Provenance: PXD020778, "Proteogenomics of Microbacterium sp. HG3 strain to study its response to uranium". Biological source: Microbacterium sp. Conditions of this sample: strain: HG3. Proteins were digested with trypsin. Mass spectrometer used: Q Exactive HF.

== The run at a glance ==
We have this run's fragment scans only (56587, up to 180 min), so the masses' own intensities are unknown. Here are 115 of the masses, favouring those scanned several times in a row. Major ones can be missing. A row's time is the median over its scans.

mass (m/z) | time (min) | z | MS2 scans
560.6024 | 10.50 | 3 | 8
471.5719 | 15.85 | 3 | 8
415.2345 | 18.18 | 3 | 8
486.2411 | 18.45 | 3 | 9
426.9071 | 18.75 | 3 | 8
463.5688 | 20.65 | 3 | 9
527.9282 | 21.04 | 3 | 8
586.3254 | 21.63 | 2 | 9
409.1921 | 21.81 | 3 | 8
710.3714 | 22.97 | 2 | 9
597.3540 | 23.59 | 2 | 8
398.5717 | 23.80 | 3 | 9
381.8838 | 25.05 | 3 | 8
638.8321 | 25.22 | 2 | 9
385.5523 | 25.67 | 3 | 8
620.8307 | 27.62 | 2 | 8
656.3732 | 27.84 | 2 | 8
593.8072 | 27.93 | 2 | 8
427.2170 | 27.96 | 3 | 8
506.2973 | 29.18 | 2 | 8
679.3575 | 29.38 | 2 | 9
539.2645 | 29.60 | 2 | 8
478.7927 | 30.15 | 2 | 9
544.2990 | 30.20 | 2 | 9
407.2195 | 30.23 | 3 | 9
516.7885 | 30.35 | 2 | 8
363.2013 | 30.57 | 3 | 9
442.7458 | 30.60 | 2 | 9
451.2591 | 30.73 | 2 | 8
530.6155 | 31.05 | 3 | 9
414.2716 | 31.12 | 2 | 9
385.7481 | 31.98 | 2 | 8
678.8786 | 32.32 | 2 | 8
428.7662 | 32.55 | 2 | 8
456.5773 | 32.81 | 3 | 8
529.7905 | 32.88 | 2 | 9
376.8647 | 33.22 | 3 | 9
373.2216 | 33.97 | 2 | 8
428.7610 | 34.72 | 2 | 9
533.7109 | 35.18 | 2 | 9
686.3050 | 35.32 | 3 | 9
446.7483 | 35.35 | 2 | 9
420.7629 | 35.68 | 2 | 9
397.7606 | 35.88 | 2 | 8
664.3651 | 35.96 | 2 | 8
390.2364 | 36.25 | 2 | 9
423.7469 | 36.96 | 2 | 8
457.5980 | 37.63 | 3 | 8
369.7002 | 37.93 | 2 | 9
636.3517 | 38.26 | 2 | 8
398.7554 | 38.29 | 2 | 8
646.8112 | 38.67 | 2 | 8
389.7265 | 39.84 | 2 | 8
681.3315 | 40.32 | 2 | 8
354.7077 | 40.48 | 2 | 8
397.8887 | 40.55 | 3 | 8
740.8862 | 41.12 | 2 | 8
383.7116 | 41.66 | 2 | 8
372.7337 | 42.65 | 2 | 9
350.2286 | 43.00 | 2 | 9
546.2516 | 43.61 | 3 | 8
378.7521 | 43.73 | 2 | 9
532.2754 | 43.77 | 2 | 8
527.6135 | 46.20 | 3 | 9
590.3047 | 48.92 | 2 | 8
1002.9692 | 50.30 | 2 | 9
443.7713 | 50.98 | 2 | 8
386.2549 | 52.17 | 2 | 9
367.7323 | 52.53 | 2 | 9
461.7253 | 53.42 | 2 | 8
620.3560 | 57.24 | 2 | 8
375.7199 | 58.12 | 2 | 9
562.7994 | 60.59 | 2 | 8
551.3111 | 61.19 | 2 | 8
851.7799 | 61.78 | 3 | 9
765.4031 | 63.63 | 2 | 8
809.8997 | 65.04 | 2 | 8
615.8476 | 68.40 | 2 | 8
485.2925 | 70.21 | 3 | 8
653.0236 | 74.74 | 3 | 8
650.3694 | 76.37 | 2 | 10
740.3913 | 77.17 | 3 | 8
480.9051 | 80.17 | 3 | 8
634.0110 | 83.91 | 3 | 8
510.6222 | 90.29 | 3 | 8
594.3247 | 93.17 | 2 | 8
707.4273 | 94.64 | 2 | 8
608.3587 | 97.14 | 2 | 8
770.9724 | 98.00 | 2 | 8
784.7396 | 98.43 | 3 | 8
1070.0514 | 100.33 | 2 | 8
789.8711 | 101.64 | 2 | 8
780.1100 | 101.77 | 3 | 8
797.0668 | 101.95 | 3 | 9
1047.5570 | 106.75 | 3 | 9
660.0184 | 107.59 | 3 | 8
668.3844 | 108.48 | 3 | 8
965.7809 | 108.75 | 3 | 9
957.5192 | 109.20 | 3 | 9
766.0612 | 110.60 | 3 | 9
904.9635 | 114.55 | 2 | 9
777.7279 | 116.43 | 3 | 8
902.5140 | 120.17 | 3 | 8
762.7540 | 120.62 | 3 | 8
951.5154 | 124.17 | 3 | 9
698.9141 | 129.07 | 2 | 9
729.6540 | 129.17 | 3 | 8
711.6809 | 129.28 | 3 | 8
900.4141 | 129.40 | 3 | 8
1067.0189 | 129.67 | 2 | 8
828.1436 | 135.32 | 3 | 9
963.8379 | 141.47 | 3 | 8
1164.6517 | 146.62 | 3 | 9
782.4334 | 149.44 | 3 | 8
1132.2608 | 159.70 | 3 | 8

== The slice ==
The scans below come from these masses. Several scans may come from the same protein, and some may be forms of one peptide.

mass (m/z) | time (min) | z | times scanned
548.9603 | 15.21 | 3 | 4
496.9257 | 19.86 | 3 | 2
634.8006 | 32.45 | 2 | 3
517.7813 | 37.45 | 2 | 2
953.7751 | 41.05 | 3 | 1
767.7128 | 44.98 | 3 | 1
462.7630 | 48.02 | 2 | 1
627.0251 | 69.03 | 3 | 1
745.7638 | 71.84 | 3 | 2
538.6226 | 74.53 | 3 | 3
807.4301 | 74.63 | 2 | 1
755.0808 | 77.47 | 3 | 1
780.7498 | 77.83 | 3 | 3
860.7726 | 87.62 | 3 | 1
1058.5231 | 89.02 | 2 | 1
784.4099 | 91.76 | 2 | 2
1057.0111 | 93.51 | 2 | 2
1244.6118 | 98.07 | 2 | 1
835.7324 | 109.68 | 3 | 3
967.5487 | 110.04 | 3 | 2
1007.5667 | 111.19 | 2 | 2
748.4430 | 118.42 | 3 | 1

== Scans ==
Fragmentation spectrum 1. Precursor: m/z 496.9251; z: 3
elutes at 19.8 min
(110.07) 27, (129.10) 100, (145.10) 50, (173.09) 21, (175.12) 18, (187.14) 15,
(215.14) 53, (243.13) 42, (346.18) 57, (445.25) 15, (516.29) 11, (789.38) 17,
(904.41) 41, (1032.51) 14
Putative peptide: IETLKDGTDAVGNR
Confidence in the match: very strong, 99%
What each peak is:
175.12 y1+
215.14 a2+
243.13 b2+
346.18 y3+
445.25 y4+
516.29 y5+
789.38 y8+
904.41 y9+
1032.51 y10+

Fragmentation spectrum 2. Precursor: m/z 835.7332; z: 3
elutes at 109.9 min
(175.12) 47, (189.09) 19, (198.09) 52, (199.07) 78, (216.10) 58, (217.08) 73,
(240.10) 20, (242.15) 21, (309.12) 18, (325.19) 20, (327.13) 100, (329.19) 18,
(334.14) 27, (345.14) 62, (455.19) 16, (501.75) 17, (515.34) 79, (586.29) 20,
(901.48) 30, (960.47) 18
Putative peptide: GASEQLFADVEAEAADAAEDLRAR
Confidence in the match: strong, 90%
What each peak is:
175.12 y1+
189.09 int. SE-CO
198.09 b3-H2O+
199.07 int. SE-H2O
216.10 b3+
217.08 int. SE
242.15 int. QL
327.13 b4-H2O+
334.14 int. FAD
345.14 b4+
455.19 b5-H2O+
515.34 y4+
586.29 b6+
901.48 y8+
960.47 y18++

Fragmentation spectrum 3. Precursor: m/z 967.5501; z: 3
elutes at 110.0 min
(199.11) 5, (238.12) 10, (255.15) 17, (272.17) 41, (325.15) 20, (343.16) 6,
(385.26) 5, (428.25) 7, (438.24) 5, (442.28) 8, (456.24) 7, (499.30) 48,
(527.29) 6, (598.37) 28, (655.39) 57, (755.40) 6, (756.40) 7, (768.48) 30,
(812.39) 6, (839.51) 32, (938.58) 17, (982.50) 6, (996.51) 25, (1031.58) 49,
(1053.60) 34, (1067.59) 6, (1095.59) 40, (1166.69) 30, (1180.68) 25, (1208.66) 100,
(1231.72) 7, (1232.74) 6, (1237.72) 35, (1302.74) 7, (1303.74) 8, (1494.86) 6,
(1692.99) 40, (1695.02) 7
Putative peptide: LGSDERAPVAVIPTGSIALDVALGVGGLPR
Confidence in the match: very strong, 99%
What each peak is:
199.11 int. PT
255.15 y2-NH3+
272.17 y2+
343.16 int. PTGS
385.26 y3+
442.28 y4+
499.30 y5+
527.29 int. PTGSIA
598.37 y6+
655.39 y7+
768.48 y8+
839.51 y9+
938.58 y10+
996.51 b10+
1053.60 y11+
1067.59 a11+
1095.59 b11+
1166.69 y12+
1180.68 a12+
1208.66 b12+
1237.72 y13+
1494.86 y16+
1692.99 y18+

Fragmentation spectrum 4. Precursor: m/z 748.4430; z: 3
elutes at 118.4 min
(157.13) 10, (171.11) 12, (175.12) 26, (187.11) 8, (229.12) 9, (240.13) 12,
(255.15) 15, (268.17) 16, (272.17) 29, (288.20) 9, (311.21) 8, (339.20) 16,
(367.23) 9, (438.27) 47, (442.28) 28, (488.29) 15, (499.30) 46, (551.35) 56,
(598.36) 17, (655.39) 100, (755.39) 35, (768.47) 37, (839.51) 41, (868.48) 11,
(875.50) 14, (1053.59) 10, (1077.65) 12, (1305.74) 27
Compared with scan 3, this peptide measures about 657.32 Da lighter. Recurring here: scan 3's y2+, y4+, y5+, y6+, y7+, y8+ and y9+. Shifted by that mass: that scan's b11+ to 438.27 (b5+ here), b12+ to 551.35 (b6+ here).
Putative peptide: APVAVIPTGSIALDVALGVGGLPR
Confidence in the match: very strong, 99%
What each peak is:
171.11 int. VA
175.12 y1+
229.12 int. LD
255.15 y2-NH3+
268.17 b3+
272.17 y2+
311.21 a4+
339.20 b4+
367.23 int. PVAV
438.27 b5+
442.28 y4+
499.30 y5+
551.35 b6+
598.36 y6+
655.39 y7+
768.47 y8+
839.51 y9+
875.50 b10-H2O+
1305.74 b14+

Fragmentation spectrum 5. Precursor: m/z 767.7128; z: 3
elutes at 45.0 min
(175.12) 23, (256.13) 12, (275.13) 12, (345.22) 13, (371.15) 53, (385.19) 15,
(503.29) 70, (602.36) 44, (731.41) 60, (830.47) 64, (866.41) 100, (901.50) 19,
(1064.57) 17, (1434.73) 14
Putative peptide: NRNPPSAEPGTDYAVEVGTAVR via the M+1 peak
Confidence in the match: strong, 90%
What each peak is:
175.12 y1+
256.13 int. PSA
345.22 y3+
371.15 int. PGTD
385.19 b3+
503.29 y5+
602.36 y6+
731.41 y7+
830.47 y8+
866.41 b8+
901.50 y9+
1064.57 y10+
1434.73 y14+

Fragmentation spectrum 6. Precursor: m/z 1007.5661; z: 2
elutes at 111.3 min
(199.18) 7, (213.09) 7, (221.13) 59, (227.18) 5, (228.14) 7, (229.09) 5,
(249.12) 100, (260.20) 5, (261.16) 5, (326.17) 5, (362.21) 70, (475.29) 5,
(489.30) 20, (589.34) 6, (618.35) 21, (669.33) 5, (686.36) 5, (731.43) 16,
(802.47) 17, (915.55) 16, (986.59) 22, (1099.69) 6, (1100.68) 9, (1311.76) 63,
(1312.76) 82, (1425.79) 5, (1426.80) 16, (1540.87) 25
Putative peptide: TFLLNNPDIALAIETQIK
Confidence in the match: very strong, 99%
What each peak is:
199.18 int. LL-CO
213.09 int. PD
221.13 a2+
227.18 int. LL
228.14 int. LN
229.09 int. NN
249.12 b2+
260.20 y2+
261.16 int. FL
326.17 int. PDI
362.21 b3+
475.29 b4+
489.30 y4+
589.34 b5+
618.35 y5+
686.36 b6-NH3+
731.43 y6+
802.47 y7+
915.55 y8+
986.59 y9+
1099.69 y10+
1311.76 y12+
1312.76 y12+ isotope
1425.79 y13+

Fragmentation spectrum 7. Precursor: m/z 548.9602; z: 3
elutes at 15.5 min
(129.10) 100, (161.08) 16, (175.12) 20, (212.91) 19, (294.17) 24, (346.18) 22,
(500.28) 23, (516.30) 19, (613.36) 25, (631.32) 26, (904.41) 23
Relative to scan 1, the neutral mass is about 156.11 Da heavier. Recurring here: scan 1's y1+, y3+, y5+ and y9+.
Putative peptide: RIETLKDGTDAVGNR
Confidence in the match: very strong, 99%
What each peak is:
175.12 y1+
346.18 y3+
500.28 b4+
516.30 y5+
631.32 y6+
904.41 y9+

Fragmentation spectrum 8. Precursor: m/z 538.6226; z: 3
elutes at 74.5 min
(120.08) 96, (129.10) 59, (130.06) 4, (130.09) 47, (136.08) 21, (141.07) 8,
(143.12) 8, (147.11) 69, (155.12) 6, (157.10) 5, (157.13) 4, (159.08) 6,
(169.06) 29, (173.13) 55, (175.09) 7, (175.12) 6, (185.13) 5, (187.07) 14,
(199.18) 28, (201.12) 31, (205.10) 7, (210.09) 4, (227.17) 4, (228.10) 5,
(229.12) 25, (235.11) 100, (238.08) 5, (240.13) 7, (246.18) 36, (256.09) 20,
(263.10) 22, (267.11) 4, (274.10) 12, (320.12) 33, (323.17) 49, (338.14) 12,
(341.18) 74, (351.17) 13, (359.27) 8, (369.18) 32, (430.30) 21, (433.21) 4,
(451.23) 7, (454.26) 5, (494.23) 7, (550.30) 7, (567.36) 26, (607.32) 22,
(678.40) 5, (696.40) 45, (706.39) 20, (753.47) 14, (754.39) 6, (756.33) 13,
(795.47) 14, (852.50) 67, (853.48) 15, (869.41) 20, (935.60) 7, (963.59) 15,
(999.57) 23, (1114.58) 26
Putative peptide: EGSLIDFGVEHAIVK
Confidence in the match: very strong, 99%
What each peak is:
120.08 imm. F
129.10 y1-H2O+
130.09 y1-NH3+
147.11 y1+
157.10 int. GV
157.13 int. AI-CO
159.08 a2+
169.06 b2-H2O+
173.13 int. SL-CO
185.13 int. AI
187.07 b2+
199.18 int. LI-CO
201.12 int. SL
205.10 int. FG
227.17 int. LI
229.12 int. ID
235.11 int. DF-CO
246.18 y2+
256.09 b3-H2O+
263.10 int. DF
267.11 int. EH
274.10 b3+
320.12 int. DFG
338.14 int. EHA
359.27 y3+
369.18 b4-H2O+
430.30 y4+
451.23 int. EHAI
567.36 y5+
678.40 y6-H2O+
696.40 y6+
795.47 y7+
852.50 y8+
999.57 y9+
1114.58 y10+

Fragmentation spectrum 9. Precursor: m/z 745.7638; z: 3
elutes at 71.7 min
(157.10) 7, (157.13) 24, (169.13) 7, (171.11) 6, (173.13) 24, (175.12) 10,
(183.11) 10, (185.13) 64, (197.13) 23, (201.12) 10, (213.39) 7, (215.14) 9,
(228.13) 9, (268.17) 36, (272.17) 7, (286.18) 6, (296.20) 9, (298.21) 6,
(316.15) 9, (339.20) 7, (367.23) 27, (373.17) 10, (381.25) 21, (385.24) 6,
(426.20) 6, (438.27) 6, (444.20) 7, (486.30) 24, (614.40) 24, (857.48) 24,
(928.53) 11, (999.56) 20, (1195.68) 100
Putative peptide: IALTVAGVTDVPVAAGADKPLTR
Confidence in the match: strong, 90%
What each peak is:
157.10 int. GV
157.13 a2+
169.13 int. VP-CO
171.11 int. VA
173.13 int. TV-CO
175.12 y1+
183.11 int. TV-H2O
185.13 b2+
197.13 int. VP
201.12 int. TV
215.14 int. LT
228.13 int. VAG
268.17 int. PVA
286.18 int. ALT
296.20 int. VPV
298.21 b3+
316.15 int. VTD
339.20 int. PVAA
367.23 int. VPVA
373.17 int. GVTD
381.25 b4-H2O+
385.24 int. ALTV
486.30 y4+
614.40 y5+
857.48 y8+
928.53 y9+
999.56 y10+
1195.68 y12+

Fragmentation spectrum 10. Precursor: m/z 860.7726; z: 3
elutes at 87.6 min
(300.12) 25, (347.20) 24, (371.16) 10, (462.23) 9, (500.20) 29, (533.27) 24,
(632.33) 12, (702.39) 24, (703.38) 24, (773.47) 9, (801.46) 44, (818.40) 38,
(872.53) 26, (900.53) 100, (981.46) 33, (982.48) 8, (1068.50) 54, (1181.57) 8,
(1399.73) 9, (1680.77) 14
Putative peptide: RVEGIFVVPSDAELSYDAVADTAR
Confidence in the match: very strong, 99%
What each peak is:
300.12 int. PSD
347.20 y3+
371.16 int. PSDA
462.23 y4+
500.20 int. PSDAE
533.27 y5+
632.33 y6+
702.39 b6+
703.38 y7+
773.47 a7+
801.46 b7+
818.40 y8+
872.53 a8+
900.53 b8+
981.46 y9+
1068.50 y10+
1181.57 y11+
1399.73 b13+
1680.77 y16+

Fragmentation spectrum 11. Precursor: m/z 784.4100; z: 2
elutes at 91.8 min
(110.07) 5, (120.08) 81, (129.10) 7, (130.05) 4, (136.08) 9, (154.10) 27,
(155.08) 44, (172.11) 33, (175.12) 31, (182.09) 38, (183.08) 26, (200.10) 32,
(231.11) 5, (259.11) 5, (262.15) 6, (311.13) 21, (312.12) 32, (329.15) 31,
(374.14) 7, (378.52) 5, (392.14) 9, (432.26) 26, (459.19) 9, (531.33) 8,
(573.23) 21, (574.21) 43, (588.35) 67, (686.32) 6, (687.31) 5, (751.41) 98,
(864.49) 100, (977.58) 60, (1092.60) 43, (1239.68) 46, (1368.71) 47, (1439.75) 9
Putative peptide: QAEFDILYGVGISR
Confidence in the match: very strong, 99%
What each peak is:
120.08 imm. F
136.08 imm. Y
172.11 a2+
175.12 y1+
182.09 b2-H2O+
183.08 b2-NH3+
200.10 b2+
262.15 y2+
311.13 b3-H2O+
312.12 b3-NH3+
329.15 b3+
374.14 int. EFD-H2O
392.14 int. EFD
432.26 y4+
459.19 b4-NH3+
531.33 y5+
573.23 b5-H2O+
574.21 b5-NH3+
588.35 y6+
686.32 b6-H2O+
687.31 b6-NH3+
751.41 y7+
864.49 y8+
977.58 y9+
1092.60 y10+
1239.68 y11+
1368.71 y12+
1439.75 y13+

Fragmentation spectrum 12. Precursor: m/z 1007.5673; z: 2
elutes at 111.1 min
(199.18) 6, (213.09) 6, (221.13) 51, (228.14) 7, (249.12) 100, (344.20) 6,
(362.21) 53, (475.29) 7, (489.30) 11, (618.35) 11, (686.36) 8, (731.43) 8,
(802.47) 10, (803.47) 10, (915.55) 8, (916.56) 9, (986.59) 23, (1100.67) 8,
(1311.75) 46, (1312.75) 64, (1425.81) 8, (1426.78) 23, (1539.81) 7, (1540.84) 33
The same precursor as scan 6 and at about the same time. The peaks in common include scan 6's y4+, y5+, y6+, y7+, y8+, y9+, y12+ and y13+.
Putative peptide: TFLLNNPDIALAIETQIK
Confidence in the match: very strong, 99%
What each peak is:
213.09 int. PD
221.13 a2+
228.14 int. LN
249.12 b2+
344.20 b3-H2O+
362.21 b3+
475.29 b4+
489.30 y4+
618.35 y5+
686.36 b6-NH3+
731.43 y6+
802.47 y7+
803.47 y7+ isotope
915.55 y8+
986.59 y9+
1311.75 y12+
1312.75 y12+ isotope
1425.81 y13+
1539.81 y14+

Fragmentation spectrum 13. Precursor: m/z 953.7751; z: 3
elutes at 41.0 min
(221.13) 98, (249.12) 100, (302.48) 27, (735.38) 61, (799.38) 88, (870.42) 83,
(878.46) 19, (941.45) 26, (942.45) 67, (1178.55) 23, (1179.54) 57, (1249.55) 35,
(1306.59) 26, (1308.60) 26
Putative peptide: TFIASEREEDAGPTNNWAAPAEM[Oxidation]HAK
Confidence in the match: strong, 90%
What each peak is:
221.13 a2+
249.12 b2+
735.38 y7-CH4SO+
799.38 y7+
870.42 y8+
941.45 y9+
1179.54 b22++
1306.59 b12+

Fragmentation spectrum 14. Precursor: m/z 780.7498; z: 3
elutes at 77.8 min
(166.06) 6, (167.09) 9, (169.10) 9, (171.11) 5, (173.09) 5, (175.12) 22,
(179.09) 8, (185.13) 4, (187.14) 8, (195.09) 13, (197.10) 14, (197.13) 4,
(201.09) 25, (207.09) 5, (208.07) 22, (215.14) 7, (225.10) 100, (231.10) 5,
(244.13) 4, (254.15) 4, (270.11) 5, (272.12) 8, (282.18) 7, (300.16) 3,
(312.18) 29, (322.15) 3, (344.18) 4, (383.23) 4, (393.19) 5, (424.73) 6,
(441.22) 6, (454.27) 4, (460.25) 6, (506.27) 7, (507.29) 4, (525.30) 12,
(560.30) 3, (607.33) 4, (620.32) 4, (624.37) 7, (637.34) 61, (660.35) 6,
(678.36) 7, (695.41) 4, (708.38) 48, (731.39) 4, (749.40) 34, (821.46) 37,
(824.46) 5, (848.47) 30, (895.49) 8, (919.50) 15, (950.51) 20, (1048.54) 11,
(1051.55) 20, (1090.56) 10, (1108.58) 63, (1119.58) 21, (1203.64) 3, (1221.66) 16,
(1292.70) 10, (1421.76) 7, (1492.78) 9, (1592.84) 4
Putative peptide: SHPALTAAVAEALGTEIAPVEHR
Confidence in the match: very strong, 99%
What each peak is:
169.10 int. PA
171.11 int. AV
173.09 int. TA
175.12 y1+
185.13 int. AL
187.14 int. LT-CO
197.10 a2+
197.13 int. PV
201.09 int. AE
207.09 b2-H2O+
215.14 int. LT
225.10 b2+
231.10 int. TE
244.13 int. TAA
272.12 int. AEA
282.18 int. PAL
300.16 int. VAE
312.18 y2+
322.15 b3+
344.18 int. TEI
383.23 int. PALT
393.19 b4+
424.73 b9++
441.22 y3+
454.27 int. PALTA
460.25 b10++
506.27 b5+
525.30 int. PALTAA
560.30 b12++
607.33 b6+
620.32 y5-NH3+
637.34 y5+
660.35 b7-H2O+
678.36 b7+
708.38 y6+
731.39 b8-H2O+
749.40 b8+
821.46 y7+
848.47 b9+
919.50 b10+
950.51 y8+
1048.54 b11+
1051.55 y9+
1090.56 y10-H2O+
1108.58 y10+
1119.58 b12+
1203.64 y11-H2O+
1221.66 y11+
1292.70 y12+
1492.78 y14+

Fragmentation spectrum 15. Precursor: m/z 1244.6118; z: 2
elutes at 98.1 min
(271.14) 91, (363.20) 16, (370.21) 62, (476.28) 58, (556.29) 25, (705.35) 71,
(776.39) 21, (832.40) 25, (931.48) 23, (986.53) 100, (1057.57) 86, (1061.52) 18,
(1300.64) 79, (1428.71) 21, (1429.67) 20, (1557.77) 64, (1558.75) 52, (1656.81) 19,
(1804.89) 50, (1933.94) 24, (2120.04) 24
Putative peptide: AAQVWEFVEQGADAPLAGGDLSTR
Confidence in the match: very strong, 99%
What each peak is:
271.14 b3+
363.20 y3+
370.21 b4+
476.28 y4+
556.29 b5+
705.35 y7+
776.39 y8+
832.40 b7+
931.48 b8+
986.53 y10+
1057.57 y11+
1300.64 y14+
1428.71 y15+
1557.77 y16+
1656.81 y17+

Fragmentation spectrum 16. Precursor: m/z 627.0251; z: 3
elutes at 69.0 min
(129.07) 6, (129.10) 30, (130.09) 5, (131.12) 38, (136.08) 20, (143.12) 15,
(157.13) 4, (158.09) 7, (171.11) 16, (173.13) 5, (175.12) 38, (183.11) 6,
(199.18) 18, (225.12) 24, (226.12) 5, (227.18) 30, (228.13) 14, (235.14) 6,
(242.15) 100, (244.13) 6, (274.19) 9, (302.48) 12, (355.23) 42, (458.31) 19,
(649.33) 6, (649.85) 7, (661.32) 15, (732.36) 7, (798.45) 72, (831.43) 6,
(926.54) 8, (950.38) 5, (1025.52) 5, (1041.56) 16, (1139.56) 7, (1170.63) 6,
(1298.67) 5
Putative peptide: LQLLLGAEDKPQDAVLR
Confidence in the match: very strong, 99%
What each peak is:
129.07 int. GA
143.12 int. LG-CO
158.09 y1-NH3+
171.11 int. LG
175.12 y1+
199.18 int. LL-CO
225.12 b2-NH3+
226.12 int. PQ
227.18 int. LL
242.15 b2+
244.13 int. DK
355.23 b3+
458.31 y4+
649.85 y12++
798.45 y7+
926.54 y8+
1041.56 y9+
1298.67 y12+

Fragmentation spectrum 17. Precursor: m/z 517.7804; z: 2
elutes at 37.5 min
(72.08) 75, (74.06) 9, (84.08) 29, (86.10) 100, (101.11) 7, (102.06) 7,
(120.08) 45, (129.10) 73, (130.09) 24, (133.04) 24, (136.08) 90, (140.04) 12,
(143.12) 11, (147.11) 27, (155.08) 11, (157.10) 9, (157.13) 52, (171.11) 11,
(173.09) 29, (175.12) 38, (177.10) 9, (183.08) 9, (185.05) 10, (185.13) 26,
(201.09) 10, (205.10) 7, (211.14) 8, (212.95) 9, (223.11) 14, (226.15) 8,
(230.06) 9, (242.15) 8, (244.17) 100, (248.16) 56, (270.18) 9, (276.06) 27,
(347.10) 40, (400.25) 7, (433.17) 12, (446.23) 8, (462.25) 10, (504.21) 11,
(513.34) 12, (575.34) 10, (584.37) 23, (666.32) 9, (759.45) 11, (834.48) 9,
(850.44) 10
Putative peptide: EASYALGVPK
Confidence in the match: very strong, 99%
What each peak is:
72.08 imm. V
84.08 imm. K-NH3
86.10 imm. L/I
101.11 imm. K
102.06 a1+
129.10 y1-H2O+
130.09 y1-NH3+
136.08 imm. Y
143.12 int. LG-CO
147.11 y1+
157.10 int. GV
157.13 int. AL-CO
171.11 int. LG
173.09 a2+
183.08 b2-H2O+
185.13 int. AL
201.09 b2+
226.15 y2-H2O+
242.15 int. ALG
244.17 y2+
270.18 int. LGV
400.25 y4+
433.17 b4-H2O+
504.21 b5-H2O+
513.34 y5+
584.37 y6+
834.48 y8+

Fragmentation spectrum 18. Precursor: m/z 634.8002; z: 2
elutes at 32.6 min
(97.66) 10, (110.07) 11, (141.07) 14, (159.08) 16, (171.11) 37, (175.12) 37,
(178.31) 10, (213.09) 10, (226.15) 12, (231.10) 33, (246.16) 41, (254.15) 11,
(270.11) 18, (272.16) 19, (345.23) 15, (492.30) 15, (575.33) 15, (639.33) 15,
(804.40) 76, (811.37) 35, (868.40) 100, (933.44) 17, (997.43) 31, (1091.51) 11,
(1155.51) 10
Putative peptide: LGTEGGDM[Oxidation]FVAR
Confidence in the match: very strong, 99%
What each peak is:
141.07 int. GT-H2O
159.08 int. GT
171.11 b2+
175.12 y1+
213.09 int. TE-H2O
231.10 int. TE
246.16 y2+
254.15 b3-H2O+
272.16 b3+
345.23 y3+
492.30 y4+
575.33 y5-CH4SO+
639.33 y5+
804.40 y8-CH4SO+
811.37 y7+
868.40 y8+
933.44 y9-CH4SO+
997.43 y9+
1091.51 y11-CH4SO+
1155.51 y11+

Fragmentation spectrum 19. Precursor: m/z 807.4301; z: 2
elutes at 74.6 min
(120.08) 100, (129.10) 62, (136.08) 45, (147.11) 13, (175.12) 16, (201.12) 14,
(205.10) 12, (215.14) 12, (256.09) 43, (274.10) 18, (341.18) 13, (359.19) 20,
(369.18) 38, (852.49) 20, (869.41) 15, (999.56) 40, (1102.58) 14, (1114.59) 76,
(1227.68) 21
The same neutral mass as scan 8, at another charge and at about the same time. Shared peaks include that scan's b3+, y1+, y8+, y9+ and y10+.
Putative peptide: EGSLIDFGVEHAIVK
Confidence in the match: strong, 90%
What each peak is:
120.08 imm. F
129.10 y1-H2O+
147.11 y1+
201.12 int. SL
205.10 int. FG
256.09 b3-H2O+
274.10 b3+
369.18 b4-H2O+
852.49 y8+
999.56 y9+
1114.59 y10+
1227.68 y11+

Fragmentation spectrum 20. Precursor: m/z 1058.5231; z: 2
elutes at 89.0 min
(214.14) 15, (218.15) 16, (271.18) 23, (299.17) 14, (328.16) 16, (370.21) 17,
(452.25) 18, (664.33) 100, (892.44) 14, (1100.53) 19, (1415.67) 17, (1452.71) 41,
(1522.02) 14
Putative peptide: AGGIAAFIDAEHALDPDYAAK
Confidence in the match: strong, 90%
What each peak is:
218.15 y2+
271.18 y3-H2O+
299.17 b4+
370.21 b5+
452.25 y4+
664.33 y6+
892.44 y8+
1100.53 y10+
1415.67 y13+
1452.71 b15+

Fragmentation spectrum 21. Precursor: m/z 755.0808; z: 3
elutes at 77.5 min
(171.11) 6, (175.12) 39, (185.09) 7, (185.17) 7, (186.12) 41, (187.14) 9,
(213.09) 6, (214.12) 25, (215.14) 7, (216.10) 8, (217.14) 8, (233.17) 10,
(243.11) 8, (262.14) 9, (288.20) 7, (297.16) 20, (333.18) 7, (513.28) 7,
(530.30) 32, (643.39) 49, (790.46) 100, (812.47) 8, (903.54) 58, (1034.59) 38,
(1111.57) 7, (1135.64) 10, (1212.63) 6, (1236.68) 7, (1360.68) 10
Putative peptide: KLTGGLNQTNTTMIFINQLR
Confidence in the match: very strong, 99%
What each peak is:
171.11 int. GL
175.12 y1+
187.14 int. LT-CO
215.14 int. LT
216.10 int. TN
243.11 int. NQ
288.20 y2+
513.28 y4-NH3+
530.30 y4+
643.39 y5+
790.46 y6+
812.47 b8+
903.54 y7+
1034.59 y8+
1111.57 b11-NH3+
1135.64 y9+
1212.63 b12-NH3+
1236.68 y10+
1360.68 b13+

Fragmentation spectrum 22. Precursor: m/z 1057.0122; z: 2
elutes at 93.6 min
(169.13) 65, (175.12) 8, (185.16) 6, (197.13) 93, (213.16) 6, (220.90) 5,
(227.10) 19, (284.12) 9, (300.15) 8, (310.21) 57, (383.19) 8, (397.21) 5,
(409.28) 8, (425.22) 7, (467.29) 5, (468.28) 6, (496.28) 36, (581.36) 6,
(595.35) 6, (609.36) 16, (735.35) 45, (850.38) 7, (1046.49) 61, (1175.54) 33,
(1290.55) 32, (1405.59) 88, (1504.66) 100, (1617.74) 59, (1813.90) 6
Putative peptide: LGEPVIVDDEPVDYFSYR
Confidence in the match: very strong, 99%
What each peak is:
169.13 int. PV-CO
175.12 y1+
185.16 int. VI-CO
197.13 int. PV
213.16 int. VI
227.10 int. EP
284.12 int. GEP
300.15 b3+
310.21 int. PVI
383.19 int. GEPV
397.21 b4+
409.28 int. PVIV
425.22 y3+
468.28 a5+
496.28 b5+
581.36 a6+
609.36 b6+
735.35 y5+
850.38 y6+
1046.49 y8+
1175.54 y9+
1290.55 y10+
1405.59 y11+
1504.66 y12+
1617.74 y13+
1813.90 y15+

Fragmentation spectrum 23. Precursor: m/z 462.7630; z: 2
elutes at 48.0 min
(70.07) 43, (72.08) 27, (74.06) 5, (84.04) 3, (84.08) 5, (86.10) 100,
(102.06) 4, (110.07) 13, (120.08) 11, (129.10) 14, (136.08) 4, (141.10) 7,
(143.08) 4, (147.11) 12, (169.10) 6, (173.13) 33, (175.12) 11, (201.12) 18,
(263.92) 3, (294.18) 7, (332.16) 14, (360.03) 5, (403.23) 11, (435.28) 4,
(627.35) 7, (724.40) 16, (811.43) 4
Putative peptide: ISPAYVFK
Confidence in the match: very strong, 99%
What each peak is:
70.07 imm. P
72.08 imm. V
84.08 imm. K-NH3
86.10 imm. L/I
120.08 imm. F
129.10 y1-H2O+
136.08 imm. Y
141.10 int. PA-CO
147.11 y1+
169.10 int. PA
173.13 a2+
201.12 b2+
294.18 y2+
332.16 int. PAY
627.35 y5+
724.40 y6+
811.43 y7+

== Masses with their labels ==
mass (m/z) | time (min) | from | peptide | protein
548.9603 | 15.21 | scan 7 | RIETLKDGTDAVGNR | recA
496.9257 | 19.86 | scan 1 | IETLKDGTDAVGNR | recA
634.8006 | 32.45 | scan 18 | LGTEGGDM[Oxidation]FVAR | -
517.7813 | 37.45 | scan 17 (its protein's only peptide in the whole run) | EASYALGVPK | pstA (rests on one peptide)
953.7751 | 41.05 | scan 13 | TFIASEREEDAGPTNNWAAPAEM[Oxidation]HAK | -
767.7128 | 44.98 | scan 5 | NRNPPSAEPGTDYAVEVGTAVR via the M+1 peak | -
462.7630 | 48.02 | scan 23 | ISPAYVFK | -
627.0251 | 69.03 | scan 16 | LQLLLGAEDKPQDAVLR | -
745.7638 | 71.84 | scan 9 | IALTVAGVTDVPVAAGADKPLTR | -
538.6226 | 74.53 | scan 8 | EGSLIDFGVEHAIVK | recA
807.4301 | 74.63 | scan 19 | EGSLIDFGVEHAIVK | recA
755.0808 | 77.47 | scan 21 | KLTGGLNQTNTTMIFINQLR | recA
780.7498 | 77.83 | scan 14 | SHPALTAAVAEALGTEIAPVEHR | -
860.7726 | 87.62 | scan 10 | RVEGIFVVPSDAELSYDAVADTAR | -
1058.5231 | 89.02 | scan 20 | AGGIAAFIDAEHALDPDYAAK | recA
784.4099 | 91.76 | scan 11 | QAEFDILYGVGISR | recA
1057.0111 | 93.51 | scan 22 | LGEPVIVDDEPVDYFSYR | -
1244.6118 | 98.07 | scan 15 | AAQVWEFVEQGADAPLAGGDLSTR | -
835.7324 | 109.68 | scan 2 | GASEQLFADVEAEAADAAEDLRAR | -
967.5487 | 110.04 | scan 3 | LGSDERAPVAVIPTGSIALDVALGVGGLPR | recA
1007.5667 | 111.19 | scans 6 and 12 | TFLLNNPDIALAIETQIK | recA
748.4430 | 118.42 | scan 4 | APVAVIPTGSIALDVALGVGGLPR | recA

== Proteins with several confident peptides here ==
- Scans 1, 3, 4, 6, 7, 8, 11, 12, 19, 20 and 21: 9 peptides of Recombinase RecA (recA, A0ACD4B200, Microbacterium maritypicum). These scans cover residues 30-59, 87-107, 178-197, 228-242, 258-286 and 308-325 of its 349 residues.